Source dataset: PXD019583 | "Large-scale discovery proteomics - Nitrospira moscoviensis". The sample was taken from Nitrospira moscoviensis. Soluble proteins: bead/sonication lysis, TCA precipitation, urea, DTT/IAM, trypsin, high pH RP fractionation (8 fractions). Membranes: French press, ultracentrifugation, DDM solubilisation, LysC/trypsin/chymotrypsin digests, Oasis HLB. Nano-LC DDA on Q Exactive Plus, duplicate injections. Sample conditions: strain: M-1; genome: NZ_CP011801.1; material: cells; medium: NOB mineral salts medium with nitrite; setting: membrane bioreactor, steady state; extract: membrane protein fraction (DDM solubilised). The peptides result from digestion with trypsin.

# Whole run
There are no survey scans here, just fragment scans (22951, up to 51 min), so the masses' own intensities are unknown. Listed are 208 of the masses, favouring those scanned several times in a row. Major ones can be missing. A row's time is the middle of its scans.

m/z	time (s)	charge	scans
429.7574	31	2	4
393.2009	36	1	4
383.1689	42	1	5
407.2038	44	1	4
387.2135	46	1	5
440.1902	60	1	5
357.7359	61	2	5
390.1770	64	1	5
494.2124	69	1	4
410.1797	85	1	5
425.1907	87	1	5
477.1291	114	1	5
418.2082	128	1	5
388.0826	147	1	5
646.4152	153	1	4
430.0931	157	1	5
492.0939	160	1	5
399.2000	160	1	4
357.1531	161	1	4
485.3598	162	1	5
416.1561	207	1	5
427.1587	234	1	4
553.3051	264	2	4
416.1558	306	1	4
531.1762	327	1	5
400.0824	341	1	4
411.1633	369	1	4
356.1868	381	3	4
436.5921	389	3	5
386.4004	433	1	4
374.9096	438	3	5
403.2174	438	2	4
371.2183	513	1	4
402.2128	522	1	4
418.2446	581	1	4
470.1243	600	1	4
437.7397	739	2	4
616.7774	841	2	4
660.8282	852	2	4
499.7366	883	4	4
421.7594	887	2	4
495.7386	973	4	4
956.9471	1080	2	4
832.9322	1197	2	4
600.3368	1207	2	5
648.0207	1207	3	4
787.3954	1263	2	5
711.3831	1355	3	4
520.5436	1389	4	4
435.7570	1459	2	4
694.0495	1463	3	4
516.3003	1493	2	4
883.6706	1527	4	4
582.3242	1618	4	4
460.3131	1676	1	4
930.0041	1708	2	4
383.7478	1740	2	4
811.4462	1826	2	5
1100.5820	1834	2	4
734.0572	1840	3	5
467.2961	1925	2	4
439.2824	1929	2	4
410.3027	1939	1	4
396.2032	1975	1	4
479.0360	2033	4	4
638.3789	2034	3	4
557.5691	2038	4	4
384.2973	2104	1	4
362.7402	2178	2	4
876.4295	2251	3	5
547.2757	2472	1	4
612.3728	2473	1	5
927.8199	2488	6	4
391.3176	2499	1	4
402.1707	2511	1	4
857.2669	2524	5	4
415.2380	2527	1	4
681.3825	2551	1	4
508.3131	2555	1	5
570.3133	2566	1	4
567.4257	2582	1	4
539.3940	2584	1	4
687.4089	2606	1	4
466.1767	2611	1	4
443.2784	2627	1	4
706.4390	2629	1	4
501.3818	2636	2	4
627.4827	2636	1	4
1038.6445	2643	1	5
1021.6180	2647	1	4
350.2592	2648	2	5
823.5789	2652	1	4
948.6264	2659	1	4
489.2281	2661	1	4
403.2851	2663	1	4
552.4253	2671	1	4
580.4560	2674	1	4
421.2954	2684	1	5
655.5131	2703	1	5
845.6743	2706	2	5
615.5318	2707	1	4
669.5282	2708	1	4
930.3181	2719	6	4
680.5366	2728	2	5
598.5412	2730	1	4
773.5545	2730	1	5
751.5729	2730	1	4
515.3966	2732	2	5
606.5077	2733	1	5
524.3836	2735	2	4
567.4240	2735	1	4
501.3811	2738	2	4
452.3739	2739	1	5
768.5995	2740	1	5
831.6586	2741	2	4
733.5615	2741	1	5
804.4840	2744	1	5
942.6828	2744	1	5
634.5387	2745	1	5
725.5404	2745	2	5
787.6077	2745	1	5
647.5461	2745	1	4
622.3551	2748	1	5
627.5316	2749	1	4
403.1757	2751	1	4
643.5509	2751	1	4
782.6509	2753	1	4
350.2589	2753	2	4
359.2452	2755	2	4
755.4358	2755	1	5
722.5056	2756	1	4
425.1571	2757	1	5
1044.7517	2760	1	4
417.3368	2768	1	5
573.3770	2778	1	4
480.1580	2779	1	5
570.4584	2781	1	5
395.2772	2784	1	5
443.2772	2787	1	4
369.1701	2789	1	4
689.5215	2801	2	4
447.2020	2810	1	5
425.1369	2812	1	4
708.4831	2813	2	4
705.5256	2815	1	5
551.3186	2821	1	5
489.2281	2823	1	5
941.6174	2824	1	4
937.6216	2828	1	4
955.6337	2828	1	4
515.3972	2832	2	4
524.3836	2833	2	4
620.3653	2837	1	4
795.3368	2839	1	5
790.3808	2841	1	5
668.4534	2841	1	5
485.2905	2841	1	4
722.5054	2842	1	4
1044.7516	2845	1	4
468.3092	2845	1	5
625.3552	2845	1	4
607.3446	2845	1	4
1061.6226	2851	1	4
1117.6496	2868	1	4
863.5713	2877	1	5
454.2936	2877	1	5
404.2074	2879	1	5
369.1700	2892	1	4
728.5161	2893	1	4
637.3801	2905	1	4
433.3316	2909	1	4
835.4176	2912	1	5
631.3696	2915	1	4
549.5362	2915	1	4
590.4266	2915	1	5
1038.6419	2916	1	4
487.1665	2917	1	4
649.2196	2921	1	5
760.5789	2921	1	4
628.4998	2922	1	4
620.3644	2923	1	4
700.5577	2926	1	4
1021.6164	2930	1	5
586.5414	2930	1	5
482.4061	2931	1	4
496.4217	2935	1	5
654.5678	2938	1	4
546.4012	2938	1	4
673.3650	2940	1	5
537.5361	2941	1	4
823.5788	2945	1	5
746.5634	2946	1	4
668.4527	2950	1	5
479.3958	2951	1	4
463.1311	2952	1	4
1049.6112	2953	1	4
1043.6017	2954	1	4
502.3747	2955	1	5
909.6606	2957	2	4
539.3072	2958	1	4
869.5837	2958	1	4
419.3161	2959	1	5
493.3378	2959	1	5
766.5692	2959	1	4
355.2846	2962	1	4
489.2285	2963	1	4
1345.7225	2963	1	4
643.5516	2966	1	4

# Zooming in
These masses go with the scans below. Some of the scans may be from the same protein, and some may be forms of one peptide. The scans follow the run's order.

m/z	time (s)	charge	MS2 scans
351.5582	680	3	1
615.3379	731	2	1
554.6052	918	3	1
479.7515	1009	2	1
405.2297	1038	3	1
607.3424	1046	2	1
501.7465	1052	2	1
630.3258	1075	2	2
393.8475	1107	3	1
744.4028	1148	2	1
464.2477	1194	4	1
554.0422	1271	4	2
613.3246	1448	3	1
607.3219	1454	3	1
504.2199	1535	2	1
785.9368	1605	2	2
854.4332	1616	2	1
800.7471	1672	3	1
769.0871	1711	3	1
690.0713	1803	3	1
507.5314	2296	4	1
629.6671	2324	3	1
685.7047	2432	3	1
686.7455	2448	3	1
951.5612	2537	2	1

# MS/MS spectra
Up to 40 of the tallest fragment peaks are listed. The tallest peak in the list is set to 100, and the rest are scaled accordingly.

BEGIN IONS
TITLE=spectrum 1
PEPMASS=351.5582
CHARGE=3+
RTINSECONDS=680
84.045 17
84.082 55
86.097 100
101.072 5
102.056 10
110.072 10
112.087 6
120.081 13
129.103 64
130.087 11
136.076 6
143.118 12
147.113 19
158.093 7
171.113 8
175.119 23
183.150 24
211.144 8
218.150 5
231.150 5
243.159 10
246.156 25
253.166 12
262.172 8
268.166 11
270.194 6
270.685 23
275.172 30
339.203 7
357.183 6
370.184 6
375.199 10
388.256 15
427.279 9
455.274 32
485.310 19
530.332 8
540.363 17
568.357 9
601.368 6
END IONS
Fragment ions:
84.045  immonium Q-NH3
84.082  immonium K-NH3
86.097  immonium L/I
101.072  immonium Q
112.087  immonium R-NH3
129.103  y1-H2O
130.087  y1-NH3
147.113  y1
218.150  y2
243.159  y5++
253.166  b2-NH3
268.166  int(GLP)
270.194  b2
275.172  y3
339.203  int(PIGA)
388.256  y4
427.279  a4
455.274  b4
485.310  y5
540.363  a5
568.357  b5
Ranked matches:
#1 LRQGLPIGAK | 0.99

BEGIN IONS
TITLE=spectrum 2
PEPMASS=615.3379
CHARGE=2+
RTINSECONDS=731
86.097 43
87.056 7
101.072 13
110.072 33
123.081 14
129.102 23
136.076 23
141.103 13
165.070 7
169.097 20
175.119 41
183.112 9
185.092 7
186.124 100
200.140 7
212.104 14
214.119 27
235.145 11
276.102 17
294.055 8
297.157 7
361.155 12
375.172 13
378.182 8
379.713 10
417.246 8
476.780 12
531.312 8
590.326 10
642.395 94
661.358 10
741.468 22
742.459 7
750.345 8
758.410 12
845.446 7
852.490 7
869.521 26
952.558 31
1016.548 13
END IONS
Fragment ions:
86.097  immonium L/I
87.056  a1
101.072  immonium Q
175.119  y1
186.124  a2
214.119  b2
276.102  int(M[Oxidation]Q)
297.157  b3-CH4SO
361.155  b3
375.172  int(VM[Oxidation]Q)
417.246  y3
642.395  y5
741.468  y6
852.490  y7-NH3
869.521  y7
952.558  y8-CH4SO
Ranked matches:
#1 NVM[Oxidation]QVPKLER | 0.99

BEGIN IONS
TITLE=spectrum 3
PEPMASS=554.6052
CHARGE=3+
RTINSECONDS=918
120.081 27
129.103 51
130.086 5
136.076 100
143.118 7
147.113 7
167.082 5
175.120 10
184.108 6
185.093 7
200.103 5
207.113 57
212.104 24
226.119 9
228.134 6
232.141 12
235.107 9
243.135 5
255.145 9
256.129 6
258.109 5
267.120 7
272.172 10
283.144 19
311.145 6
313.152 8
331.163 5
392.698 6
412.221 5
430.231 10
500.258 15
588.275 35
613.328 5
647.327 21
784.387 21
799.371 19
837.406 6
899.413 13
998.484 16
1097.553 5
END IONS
Fragment ions:
120.081  immonium F
136.076  immonium Y
175.120  y1
184.108  int(NP-CO)
207.113  a2
212.104  int(NP)
235.107  b2
255.145  y2-NH3
272.172  y2
313.152  int(SDK-H2O)
331.163  int(SDK)
392.698  y6++
430.231  int(SDKV)
500.258  y4
613.328  y10++
647.327  y5
784.387  y6
899.413  y7
998.484  y8
1097.553  y9
Ranked matches:
#1 AYSDKVVDHFNNPR | 0.99

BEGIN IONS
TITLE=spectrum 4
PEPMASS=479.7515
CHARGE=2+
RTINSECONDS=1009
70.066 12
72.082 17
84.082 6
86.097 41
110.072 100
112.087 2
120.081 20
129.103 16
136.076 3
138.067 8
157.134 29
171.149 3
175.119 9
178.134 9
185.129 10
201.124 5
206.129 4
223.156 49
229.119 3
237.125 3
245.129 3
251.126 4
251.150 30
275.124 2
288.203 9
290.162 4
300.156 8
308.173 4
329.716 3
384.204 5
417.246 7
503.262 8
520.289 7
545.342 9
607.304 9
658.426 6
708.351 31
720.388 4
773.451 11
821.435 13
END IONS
Fragment ions:
70.066  immonium P
86.097  immonium L/I
110.072  immonium H
112.087  immonium R-NH3
120.081  immonium F
223.156  a2
245.129  int(PF)
251.150  b2
290.162  b3-H2O
308.173  b3
503.262  y4-NH3
520.289  y4
708.351  y6
821.435  y7
Ranked matches:
#1 HLGMPFRT | 0.98
Probable co-eluting peptide: ALDLKELR/2 at m/z 479.29, with y1 175.119, b2 185.129, y2 288.203, b3 300.156, y3 417.246, y4 545.342, y5 658.426, y6 773.451

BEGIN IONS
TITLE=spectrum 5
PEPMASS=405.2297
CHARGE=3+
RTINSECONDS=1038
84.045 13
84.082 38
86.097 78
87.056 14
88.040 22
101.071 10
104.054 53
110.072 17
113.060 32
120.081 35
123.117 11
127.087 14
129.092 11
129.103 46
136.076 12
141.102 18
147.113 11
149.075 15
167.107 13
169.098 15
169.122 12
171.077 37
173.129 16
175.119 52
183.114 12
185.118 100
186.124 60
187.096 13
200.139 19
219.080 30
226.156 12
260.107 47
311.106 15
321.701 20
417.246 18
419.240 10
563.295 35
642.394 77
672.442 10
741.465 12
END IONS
Compared with scan 2, this peptide measures about 15.99 Da lighter. The peaks in common include that scan's y1, y3, y5 and y6.
Fragment ions:
84.045  immonium E-H2O
84.082  immonium K-NH3
86.097  immonium L/I
87.056  a1
101.071  immonium Q
104.054  immonium M
175.119  y1
186.124  a2
321.701  y5++
417.246  y3
642.394  y5
741.465  y6
Ranked matches:
#1 NVMQVPKLER | 0.90

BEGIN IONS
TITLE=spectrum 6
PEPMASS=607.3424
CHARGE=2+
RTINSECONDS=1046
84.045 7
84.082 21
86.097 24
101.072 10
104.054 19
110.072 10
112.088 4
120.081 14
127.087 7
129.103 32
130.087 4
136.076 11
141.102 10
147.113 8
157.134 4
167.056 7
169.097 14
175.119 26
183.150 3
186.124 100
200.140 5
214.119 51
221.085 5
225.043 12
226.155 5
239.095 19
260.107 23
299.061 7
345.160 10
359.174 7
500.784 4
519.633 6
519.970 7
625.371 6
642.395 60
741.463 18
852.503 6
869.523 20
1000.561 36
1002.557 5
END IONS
Same neutral mass as scan 5, at another charge and at about the same time. The peaks in common include that scan's y1, y5 and y6.
Fragment ions:
84.045  immonium E-H2O
84.082  immonium K-NH3
86.097  immonium L/I
101.072  immonium Q
104.054  immonium M
112.088  immonium R-NH3
175.119  y1
186.124  a2
214.119  b2
226.155  int(PK)
260.107  int(MQ)
345.160  b3
359.174  int(VMQ)
500.784  y8++
625.371  y5-NH3
642.395  y5
741.463  y6
852.503  y7-NH3
869.523  y7
1000.561  y8
Ranked matches:
#1 NVMQVPKLER | 0.99

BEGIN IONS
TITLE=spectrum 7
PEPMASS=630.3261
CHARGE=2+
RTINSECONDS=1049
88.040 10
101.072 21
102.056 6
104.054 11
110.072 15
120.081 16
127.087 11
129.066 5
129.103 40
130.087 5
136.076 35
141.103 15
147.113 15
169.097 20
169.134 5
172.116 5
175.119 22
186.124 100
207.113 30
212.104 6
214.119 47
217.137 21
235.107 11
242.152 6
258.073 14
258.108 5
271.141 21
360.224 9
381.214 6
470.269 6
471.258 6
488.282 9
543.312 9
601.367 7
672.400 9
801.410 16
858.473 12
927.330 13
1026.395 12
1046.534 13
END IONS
Fragment ions:
101.072  immonium Q
102.056  immonium E
104.054  immonium M
129.103  y1-H2O
130.087  y1-NH3
147.113  y1
186.124  a2
214.119  b2
242.152  int(IQ)
258.108  int(GEA)
271.141  b3
360.224  y3
471.258  y4-NH3
488.282  y4
601.367  y5
672.400  y6
858.473  y8
1046.534  y10
Ranked matches:
#1 NVGMGEAIQNVK | 0.99

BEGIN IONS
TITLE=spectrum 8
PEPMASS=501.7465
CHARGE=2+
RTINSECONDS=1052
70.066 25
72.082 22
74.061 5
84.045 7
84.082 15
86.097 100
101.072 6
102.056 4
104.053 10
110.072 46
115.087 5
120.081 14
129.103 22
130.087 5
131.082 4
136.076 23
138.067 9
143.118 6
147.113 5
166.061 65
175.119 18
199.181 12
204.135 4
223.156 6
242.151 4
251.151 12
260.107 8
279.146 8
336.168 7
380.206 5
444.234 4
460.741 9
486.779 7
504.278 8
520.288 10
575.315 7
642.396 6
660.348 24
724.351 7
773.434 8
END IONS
Fragment ions:
70.066  immonium P
74.061  immonium T
86.097  immonium L/I
102.056  y1-H2O
104.053  immonium M
110.072  immonium H
120.081  immonium F
138.067  a1
166.061  b1
251.151  a2
279.146  b2
336.168  b3
520.288  y4
660.348  y6-CH4SO
724.351  y6
773.434  y7-CH4SO
Ranked matches:
#1 [Formyl]-HLGM[Oxidation]PFRT | 0.90

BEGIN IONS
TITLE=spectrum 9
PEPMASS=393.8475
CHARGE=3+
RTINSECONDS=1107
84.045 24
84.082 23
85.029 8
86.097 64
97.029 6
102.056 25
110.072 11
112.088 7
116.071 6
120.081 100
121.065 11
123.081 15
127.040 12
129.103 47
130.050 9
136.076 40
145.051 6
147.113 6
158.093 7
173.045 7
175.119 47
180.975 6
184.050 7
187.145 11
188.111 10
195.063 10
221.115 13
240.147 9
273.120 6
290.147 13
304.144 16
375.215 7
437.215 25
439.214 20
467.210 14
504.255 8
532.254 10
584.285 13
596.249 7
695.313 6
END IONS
Fragment ions:
84.045  immonium E-H2O
102.056  immonium E
112.088  immonium R-NH3
120.081  immonium F
136.076  immonium Y
158.093  y1-NH3
175.119  y1
240.147  b2-CH4SO
273.120  y2-NH3
290.147  y2
304.144  b2
437.215  y3
439.214  a3
467.210  b3
532.254  b4-CH4SO
584.285  y4
596.249  b4
695.313  y5-H2O
Ranked matches:
#1 RM[Oxidation]YEFFDR | 0.99

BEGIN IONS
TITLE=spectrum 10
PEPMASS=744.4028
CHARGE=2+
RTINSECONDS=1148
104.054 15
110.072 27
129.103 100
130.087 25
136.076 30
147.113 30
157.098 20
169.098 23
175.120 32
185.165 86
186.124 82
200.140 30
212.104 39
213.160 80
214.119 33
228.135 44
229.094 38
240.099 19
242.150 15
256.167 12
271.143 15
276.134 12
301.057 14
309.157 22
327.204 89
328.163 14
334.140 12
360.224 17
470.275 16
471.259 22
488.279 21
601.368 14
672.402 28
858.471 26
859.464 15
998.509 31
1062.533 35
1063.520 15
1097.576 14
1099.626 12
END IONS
Compared with scan 7, this peptide measures about 228.15 Da heavier. The peaks in common include that scan's y1, y3, y4, y5, y6 and y8.
Fragment ions:
104.054  immonium M
129.103  y1-H2O
130.087  y1-NH3
147.113  y1
185.165  a2
213.160  b2
271.143  int(NVG)
327.204  b3
360.224  y3
470.275  y4-H2O
471.259  y4-NH3
488.279  y4
601.368  y5
672.402  y6
858.471  y8
1062.533  y10
Ranked matches:
#1 VLNVGM[Oxidation]GEAIQNVK | 0.99

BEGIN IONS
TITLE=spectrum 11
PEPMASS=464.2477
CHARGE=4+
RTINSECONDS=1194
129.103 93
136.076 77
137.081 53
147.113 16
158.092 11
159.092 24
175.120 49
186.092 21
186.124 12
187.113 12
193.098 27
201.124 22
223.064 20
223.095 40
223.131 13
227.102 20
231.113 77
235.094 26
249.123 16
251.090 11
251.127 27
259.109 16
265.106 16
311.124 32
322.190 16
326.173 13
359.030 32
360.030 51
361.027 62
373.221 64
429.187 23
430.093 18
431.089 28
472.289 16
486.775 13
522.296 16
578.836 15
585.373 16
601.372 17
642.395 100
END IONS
Fragment ions:
136.076  immonium Y
158.092  y1-NH3
175.120  y1
249.123  a2
259.109  b2-H2O
642.395  y5
Ranked matches:
#1 EFGYKNVM[Oxidation]QVPKLER | 0.60
#2 something else | 0.40

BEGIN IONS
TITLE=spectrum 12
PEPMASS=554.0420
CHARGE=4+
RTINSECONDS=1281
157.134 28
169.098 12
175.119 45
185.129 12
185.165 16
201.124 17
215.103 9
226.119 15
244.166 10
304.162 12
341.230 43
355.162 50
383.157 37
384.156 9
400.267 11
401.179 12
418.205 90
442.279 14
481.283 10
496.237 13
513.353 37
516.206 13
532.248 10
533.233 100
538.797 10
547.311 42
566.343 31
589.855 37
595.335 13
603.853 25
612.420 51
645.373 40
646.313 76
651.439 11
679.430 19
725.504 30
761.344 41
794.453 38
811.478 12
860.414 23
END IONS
Fragment ions: no ion series assigned
Ranked matches: none found

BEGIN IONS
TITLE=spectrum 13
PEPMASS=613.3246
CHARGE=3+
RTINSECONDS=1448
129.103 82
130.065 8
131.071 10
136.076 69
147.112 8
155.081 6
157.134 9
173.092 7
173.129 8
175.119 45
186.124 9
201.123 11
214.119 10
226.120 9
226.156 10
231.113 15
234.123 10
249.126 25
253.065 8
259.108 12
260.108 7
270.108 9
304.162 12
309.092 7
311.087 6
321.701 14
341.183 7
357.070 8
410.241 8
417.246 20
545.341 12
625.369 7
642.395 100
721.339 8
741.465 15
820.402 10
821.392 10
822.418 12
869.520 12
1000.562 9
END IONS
Compared with scan 6, the neutral mass is about 624.28 Da heavier. Shared peaks include scan 6's y1, y5, y6, y7 and y8.
Fragment ions:
136.076  immonium Y
175.119  y1
186.124  int(NV-CO)
214.119  int(NV)
226.156  int(PK)
249.126  a2
259.108  b2-H2O
260.108  int(MQ)
304.162  y2
321.701  y5++
417.246  y3
545.341  y4
625.369  y5-NH3
642.395  y5
741.465  y6
820.402  b7-H2O
821.392  b7-NH3
869.520  y7
1000.562  y8
Ranked matches:
#1 EFGYKNVMQVPKLER | 0.90

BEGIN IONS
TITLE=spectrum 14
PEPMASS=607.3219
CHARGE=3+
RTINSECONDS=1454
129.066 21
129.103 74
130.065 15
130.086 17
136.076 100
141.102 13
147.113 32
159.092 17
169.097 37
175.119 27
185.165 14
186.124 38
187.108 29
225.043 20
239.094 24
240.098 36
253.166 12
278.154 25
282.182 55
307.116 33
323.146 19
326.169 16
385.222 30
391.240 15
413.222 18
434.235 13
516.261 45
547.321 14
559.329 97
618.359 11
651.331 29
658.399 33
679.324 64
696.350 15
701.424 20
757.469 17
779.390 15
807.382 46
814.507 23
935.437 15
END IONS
Fragment ions:
129.103  y1-H2O
130.086  y1-NH3
136.076  immonium Y
141.102  int(PA-CO)
147.113  y1
169.097  int(PA)
253.166  b2-NH3
278.154  y2
282.182  int(PAL)
385.222  b3
391.240  y3
413.222  int(PALM)
516.261  b4
559.329  y5
651.331  a5
658.399  y6
679.324  b5
757.469  y7
779.390  a6
807.382  b6
935.437  b7
Ranked matches:
#1 LRDMYQQQVVPALMK | 0.90

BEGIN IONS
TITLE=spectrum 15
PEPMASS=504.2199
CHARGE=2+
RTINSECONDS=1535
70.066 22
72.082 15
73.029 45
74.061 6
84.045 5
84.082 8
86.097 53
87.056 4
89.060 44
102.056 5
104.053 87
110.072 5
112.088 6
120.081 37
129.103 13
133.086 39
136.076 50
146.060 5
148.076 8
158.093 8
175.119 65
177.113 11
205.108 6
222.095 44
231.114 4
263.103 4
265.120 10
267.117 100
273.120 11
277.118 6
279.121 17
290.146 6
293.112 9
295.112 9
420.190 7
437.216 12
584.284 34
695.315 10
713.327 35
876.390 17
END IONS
Relative to scan 9, this peptide measures about 172.10 Da lighter. The peaks in common include that scan's y1, y2, y3 and y4. Shifted by that mass: scan 9's b3 to 295.112 (b2 here).
Fragment ions:
84.045  immonium E-H2O
102.056  immonium E
104.053  immonium M
112.088  immonium R-NH3
120.081  immonium F
136.076  immonium Y
158.093  y1-NH3
175.119  y1
263.103  int(FD)
265.120  int(YE-CO)
267.117  a2
273.120  y2-NH3
277.118  int(EF)
290.146  y2
293.112  int(YE)
295.112  b2
420.190  y3-NH3
437.216  y3
584.284  y4
695.315  y5-H2O
713.327  y5
876.390  y6
Ranked matches:
#1 MYEFFDR | 0.99

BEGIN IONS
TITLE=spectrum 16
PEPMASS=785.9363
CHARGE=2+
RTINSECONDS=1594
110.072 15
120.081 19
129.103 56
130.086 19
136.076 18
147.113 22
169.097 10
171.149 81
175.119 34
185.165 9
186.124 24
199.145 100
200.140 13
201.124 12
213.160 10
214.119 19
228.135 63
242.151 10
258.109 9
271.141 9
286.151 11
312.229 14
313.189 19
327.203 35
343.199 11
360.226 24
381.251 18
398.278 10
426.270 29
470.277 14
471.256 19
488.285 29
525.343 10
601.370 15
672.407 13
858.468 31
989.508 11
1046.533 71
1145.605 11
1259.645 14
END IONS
Compared with scan 7, the neutral mass is about 311.22 Da heavier. The peaks in common include scan 7's y1, y3, y4, y5, y6, y8 and y10. Moved by the same mass: that scan's b2 to 525.343 (b5 here).
Fragment ions:
129.103  y1-H2O
130.086  y1-NH3
147.113  y1
171.149  a2
185.165  int(VL-CO)
186.124  int(NV-CO)
199.145  b2
200.140  int(LN-CO)
213.160  int(VL)
214.119  int(NV)
228.135  int(LN)
242.151  int(IQ)
258.109  int(GEA)
271.141  int(NVG)
312.229  b3
313.189  int(AIQ)
327.203  int(VLN)
343.199  y3-NH3
360.226  y3
398.278  a4
426.270  b4
470.277  y4-H2O
471.256  y4-NH3
488.285  y4
525.343  b5
601.370  y5
672.407  y6
858.468  y8
989.508  y9
1046.533  y10
1145.605  y11
1259.645  y12
Ranked matches:
#1 VVLNVGMGEAIQNVK | 0.99

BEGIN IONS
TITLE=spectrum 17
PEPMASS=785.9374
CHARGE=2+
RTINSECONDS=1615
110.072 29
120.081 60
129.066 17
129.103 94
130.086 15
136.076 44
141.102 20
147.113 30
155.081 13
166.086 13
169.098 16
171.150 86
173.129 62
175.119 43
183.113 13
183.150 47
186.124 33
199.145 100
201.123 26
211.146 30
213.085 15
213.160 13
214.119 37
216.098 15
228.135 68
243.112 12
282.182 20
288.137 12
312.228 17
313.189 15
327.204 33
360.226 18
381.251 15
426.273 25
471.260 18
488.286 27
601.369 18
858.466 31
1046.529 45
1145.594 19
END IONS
Same precursor as scan 16 and at about the same time. The peaks in common include that scan's b4, y1, y3, y4, y5, y8, y10 and y11.
Fragment ions:
129.103  y1-H2O
130.086  y1-NH3
147.113  y1
171.150  a2
199.145  b2
288.137  int(VGM)
312.228  b3
313.189  int(AIQ)
327.204  int(VLN)
360.226  y3
426.273  b4
471.260  y4-NH3
488.286  y4
601.369  y5
858.466  y8
1046.529  y10
1145.594  y11
Ranked matches:
#1 VVLNVGMGEAIQNVK | 0.99

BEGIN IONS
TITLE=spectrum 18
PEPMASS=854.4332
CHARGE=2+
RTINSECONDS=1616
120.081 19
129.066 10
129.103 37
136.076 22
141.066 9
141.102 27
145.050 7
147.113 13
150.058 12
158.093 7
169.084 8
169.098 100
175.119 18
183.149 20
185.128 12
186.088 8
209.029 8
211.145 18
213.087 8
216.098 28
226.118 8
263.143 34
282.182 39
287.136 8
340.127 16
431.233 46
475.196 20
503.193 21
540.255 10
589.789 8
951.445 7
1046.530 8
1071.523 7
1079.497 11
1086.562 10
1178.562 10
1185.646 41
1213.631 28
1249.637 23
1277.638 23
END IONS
Fragment ions:
136.076  immonium Y
150.058  y1
263.143  y2
282.182  int(PAL)
431.233  y4
540.255  b8++
589.789  b9++
951.445  b7
1079.497  b8
1178.562  b9
1213.631  b10-CH4SO
1249.637  a10
1277.638  b10
Ranked matches:
#1 LRDM[Oxidation]YQQQVVPALM | 0.85
#2 something else | 0.15

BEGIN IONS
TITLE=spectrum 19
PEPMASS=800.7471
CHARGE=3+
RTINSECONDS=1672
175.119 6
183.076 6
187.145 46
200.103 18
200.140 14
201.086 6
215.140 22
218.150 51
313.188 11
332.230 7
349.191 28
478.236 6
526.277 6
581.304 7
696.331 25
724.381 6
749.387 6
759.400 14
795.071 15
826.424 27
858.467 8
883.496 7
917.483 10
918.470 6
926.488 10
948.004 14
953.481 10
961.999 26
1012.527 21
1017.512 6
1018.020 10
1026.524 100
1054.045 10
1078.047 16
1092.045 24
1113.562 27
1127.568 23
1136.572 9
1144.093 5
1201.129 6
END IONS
Fragment ions:
175.119  y1
526.277  b5
581.304  y11++
759.400  y7
795.071  prec-NH3+++
858.467  y8
1113.562  b22++
Ranked matches:
#1 AFHAVIVTN[Deamidated]EVGM[Oxidation]GVVPETSLGR | 0.45
#2 something else | 0.55

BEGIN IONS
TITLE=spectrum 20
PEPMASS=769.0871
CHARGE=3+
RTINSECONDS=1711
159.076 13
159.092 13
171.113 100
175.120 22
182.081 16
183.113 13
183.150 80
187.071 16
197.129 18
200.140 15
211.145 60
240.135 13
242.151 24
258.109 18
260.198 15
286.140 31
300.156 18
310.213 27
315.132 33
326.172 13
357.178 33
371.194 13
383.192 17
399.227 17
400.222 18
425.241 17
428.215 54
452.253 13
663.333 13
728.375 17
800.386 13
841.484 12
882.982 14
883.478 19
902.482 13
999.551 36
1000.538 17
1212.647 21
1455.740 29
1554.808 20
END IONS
Fragment ions:
171.113  b2
240.135  int(AAP)
258.109  int(DAA)
260.198  y2
286.140  int(GID)
300.156  int(IDA)
310.213  int(PIV)
357.178  int(GIDA)
371.194  int(IDAA)
399.227  b4
452.253  b5-H2O
728.375  y15++
841.484  y7
882.982  y18++
883.478  y18++ isotope
902.482  b20++
999.551  y9
1212.647  y12
1455.740  y15
1554.808  y16
Ranked matches:
#1 IGIDAAPIVGGEGGVGTHTTELLK | 0.90

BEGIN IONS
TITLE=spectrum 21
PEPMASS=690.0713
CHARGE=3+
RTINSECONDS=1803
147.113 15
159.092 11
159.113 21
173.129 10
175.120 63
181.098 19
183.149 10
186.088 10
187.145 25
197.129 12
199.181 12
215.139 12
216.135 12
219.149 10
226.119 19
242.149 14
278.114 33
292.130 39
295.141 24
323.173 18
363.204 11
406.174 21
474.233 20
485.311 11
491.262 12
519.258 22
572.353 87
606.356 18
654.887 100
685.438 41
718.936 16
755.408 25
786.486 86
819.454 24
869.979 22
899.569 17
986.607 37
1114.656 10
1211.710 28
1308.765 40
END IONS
Fragment ions:
175.120  y1
186.088  int(GQ)
187.145  int(IT-CO)
197.129  int(IT-H2O)
215.139  int(IT)
226.119  int(PQ)
242.149  int(QL)
278.114  b3
292.130  int(YQ)
323.173  int(PPQ)
406.174  b4
491.262  a5
519.258  b5
572.353  y5
606.356  y11++
654.887  y12++
685.438  y6
718.936  y13++
786.486  y7
899.569  y8
986.607  y9
1114.656  y10
1211.710  y11
1308.765  y12
Ranked matches:
#1 GGYQLIKPPQSITLGQVIR | 0.99

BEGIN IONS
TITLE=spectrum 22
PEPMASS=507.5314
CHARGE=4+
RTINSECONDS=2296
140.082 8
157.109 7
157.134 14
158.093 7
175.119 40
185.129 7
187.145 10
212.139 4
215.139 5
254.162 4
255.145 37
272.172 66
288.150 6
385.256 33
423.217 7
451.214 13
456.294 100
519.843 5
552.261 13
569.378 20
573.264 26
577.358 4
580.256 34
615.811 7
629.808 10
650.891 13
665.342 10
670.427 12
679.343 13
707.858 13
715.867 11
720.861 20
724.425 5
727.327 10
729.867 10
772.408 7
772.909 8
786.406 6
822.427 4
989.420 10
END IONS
Fragment ions:
157.109  y1-H2O
157.134  int(LA-CO)
158.093  y1-NH3
175.119  y1
185.129  int(LA)
187.145  int(TL-CO)
215.139  int(TL)
254.162  y2-H2O
255.145  y2-NH3
272.172  y2
288.150  b2
385.256  y3
423.217  a3
451.214  b3
456.294  y4
519.843  y9++
552.261  a4
569.378  y5
573.264  b8++
577.358  y10++
580.256  b4
629.808  b9++
650.891  y11++
670.427  y6
679.343  b10++
720.861  b11-H2O++
724.425  y12++
727.327  b5
729.867  b11++
786.406  b12++
989.420  b7
Ranked matches:
#1 RMYEFFDRLVTLALPR | 0.99

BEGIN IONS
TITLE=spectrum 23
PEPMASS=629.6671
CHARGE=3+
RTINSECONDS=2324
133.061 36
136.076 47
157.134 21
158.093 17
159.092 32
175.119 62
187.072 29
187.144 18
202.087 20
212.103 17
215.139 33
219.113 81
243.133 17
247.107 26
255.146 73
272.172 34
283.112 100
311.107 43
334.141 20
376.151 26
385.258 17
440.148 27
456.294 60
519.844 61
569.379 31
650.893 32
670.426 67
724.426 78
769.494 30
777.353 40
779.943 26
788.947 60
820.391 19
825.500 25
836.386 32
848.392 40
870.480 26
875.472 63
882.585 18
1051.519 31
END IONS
Against scan 22, this peptide measures about 140.12 Da lighter. The peaks in common include that scan's y2, y3, y4, y5, y6, y9++, y11++ and y12++. Shifted by that mass: scan 22's b4 to 440.148 (b3 here).
Fragment ions:
136.076  immonium Y
158.093  y1-NH3
175.119  y1
187.144  int(TL-CO)
215.139  int(TL)
247.107  b2-CH4SO
255.146  y2-NH3
272.172  y2
283.112  a2
311.107  b2
376.151  b3-CH4SO
385.258  y3
440.148  b3
456.294  y4
519.844  y9++
569.379  y5
650.893  y11++
670.426  y6
724.426  y12++
769.494  y7
779.943  y13-H2O++
788.947  y13++
870.480  y14++
882.585  y8
Ranked matches:
#1 M[Oxidation]YEFFDRLVTLALPR | 0.99

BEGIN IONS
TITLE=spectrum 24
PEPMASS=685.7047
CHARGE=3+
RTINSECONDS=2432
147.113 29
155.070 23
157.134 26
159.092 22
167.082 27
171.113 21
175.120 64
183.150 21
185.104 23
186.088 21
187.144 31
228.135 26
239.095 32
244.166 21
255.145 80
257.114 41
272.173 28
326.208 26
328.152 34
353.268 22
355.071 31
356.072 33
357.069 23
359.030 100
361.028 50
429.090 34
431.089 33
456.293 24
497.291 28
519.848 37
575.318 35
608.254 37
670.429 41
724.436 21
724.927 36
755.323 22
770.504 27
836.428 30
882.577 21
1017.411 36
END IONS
Against scan 22, this peptide measures about 28.00 Da heavier. The peaks in common include scan 22's y1, y2, y4, y6, y9++ and y12++. Moved by the same mass: that scan's b4 to 608.254, b5 to 755.323, b7 to 1017.411.
Fragment ions:
175.120  y1
185.104  b1
255.145  y2-NH3
272.173  y2
456.293  y4
519.848  y9++
608.254  b4
670.429  y6
724.436  y12++
755.323  b5
882.577  y8
1017.411  b7
Ranked matches:
#1 [Formyl]-RMYEFFDRLVTLALPR | 0.85
#2 something else | 0.15

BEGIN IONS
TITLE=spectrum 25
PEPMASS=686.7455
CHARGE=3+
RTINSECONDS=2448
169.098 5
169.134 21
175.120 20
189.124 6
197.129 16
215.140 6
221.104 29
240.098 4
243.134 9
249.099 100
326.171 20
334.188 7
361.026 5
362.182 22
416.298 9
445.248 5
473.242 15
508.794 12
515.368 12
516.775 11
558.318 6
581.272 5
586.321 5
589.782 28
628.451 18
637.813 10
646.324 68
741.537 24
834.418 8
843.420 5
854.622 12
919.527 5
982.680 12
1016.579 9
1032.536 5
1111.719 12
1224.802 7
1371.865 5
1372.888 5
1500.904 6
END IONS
Fragment ions:
169.134  int(PV-CO)
175.120  y1
197.129  int(PV)
215.140  int(LE-CO)
221.104  a2
243.134  int(LE)
249.099  b2
326.171  int(PVE)
334.188  a3
362.182  b3
416.298  y3
473.242  int(PVEF)
515.368  y4
586.321  int(PVEFL)
628.451  y5
741.537  y6
834.418  b7
854.622  y7
982.680  y8
1111.719  y9
1224.802  y10
1371.865  y11
1500.904  y12
Ranked matches:
#1 [Gln->pyro-Glu]-QHIPVEFLEQILLVLKR | 0.99

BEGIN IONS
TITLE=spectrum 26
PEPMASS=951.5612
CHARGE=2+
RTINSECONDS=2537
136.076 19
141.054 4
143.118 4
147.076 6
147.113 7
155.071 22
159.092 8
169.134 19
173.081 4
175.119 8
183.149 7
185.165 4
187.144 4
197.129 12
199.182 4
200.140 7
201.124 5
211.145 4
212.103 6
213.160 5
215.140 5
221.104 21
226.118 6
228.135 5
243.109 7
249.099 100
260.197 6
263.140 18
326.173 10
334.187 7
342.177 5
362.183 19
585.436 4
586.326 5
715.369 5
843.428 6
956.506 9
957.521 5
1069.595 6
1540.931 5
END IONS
Relative to scan 25, this peptide measures about 156.11 Da lighter. Recurring here: scan 25's b2 and b3. Shifted by that mass: scan 25's y3 to 260.197 (y2 here), y6 to 585.436 (y5 here).
Fragment ions:
147.113  y1
169.134  int(PV-CO)
183.149  int(IP-CO)
185.165  int(LV-CO)
197.129  int(PV)
211.145  int(IP)
213.160  int(LV)
221.104  a2
249.099  b2
260.197  y2
326.173  int(PVE)
334.187  a3
362.183  b3
585.436  y5
586.326  int(PVEFL)
715.369  int(PVEFLE)
1540.931  y13
Ranked matches:
#1 [Gln->pyro-Glu]-QHIPVEFLEQILLVLK | 0.90

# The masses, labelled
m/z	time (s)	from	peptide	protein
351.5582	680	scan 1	LRQGLPIGAK	rplE
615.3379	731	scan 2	NVM[Oxidation]QVPKLER	rplE
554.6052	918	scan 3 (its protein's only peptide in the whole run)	AYSDKVVDHFNNPR	iscU (rests on one peptide)
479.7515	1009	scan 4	HLGMPFRT	rplE
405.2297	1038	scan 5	NVMQVPKLER	rplE
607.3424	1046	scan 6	NVMQVPKLER	rplE
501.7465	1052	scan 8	[Formyl]-HLGM[Oxidation]PFRT	rplE
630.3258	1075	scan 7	NVGMGEAIQNVK	rplE
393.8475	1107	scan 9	RM[Oxidation]YEFFDR	rplE
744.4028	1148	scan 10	VLNVGM[Oxidation]GEAIQNVK	rplE
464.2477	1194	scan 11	EFGYKNVM[Oxidation]QVPKLER (uncertain)	rplE, if the peptide is right
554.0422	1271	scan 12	not assigned	-
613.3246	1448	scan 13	EFGYKNVMQVPKLER	rplE
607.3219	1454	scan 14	LRDMYQQQVVPALMK	rplE
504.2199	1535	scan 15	MYEFFDR	rplE
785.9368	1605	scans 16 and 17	VVLNVGMGEAIQNVK	rplE
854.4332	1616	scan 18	LRDM[Oxidation]YQQQVVPALM	rplE
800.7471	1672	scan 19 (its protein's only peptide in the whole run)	AFHAVIVTN[Deamidated]EVGM[Oxidation]GVVPETSLGR (only a guess)	cobP, if the peptide is right (rests on one peptide)
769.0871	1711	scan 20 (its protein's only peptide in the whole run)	IGIDAAPIVGGEGGVGTHTTELLK	Putative Mannosyltransferase (A0A0K2GG51) (rests on one peptide)
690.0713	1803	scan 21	GGYQLIKPPQSITLGQVIR	Putative HTH-type transcriptional regulator rrf2-like (A0A0K2GFG9)
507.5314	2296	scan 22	RMYEFFDRLVTLALPR	rplE
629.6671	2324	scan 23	M[Oxidation]YEFFDRLVTLALPR	rplE
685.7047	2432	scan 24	[Formyl]-RMYEFFDRLVTLALPR	rplE
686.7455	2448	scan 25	[Gln->pyro-Glu]-QHIPVEFLEQILLVLKR	Putative HTH-type transcriptional regulator rrf2-like (A0A0K2GFG9)
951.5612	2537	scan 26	[Gln->pyro-Glu]-QHIPVEFLEQILLVLK	Putative HTH-type transcriptional regulator rrf2-like (A0A0K2GFG9)

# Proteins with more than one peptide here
- Scans 1, 2, 4, 5, 6, 7, 8, 9, 10, 13, 14, 15, 16, 17, 18, 22, 23 and 24: 13 peptides of Large ribosomal subunit protein uL5 (rplE, A0A0K2G9J7). These scans cover residues 40-84, 115-124, 131-146 and 208-215 of its 215 residues. Scan 11 may belong here too.
- Scans 21, 25 and 26: 3 peptides of Putative HTH-type transcriptional regulator rrf2-like (NITMOv2_3195, A0A0K2GFG9). These scans cover residues 35-51 and 63-81 of its 144 residues.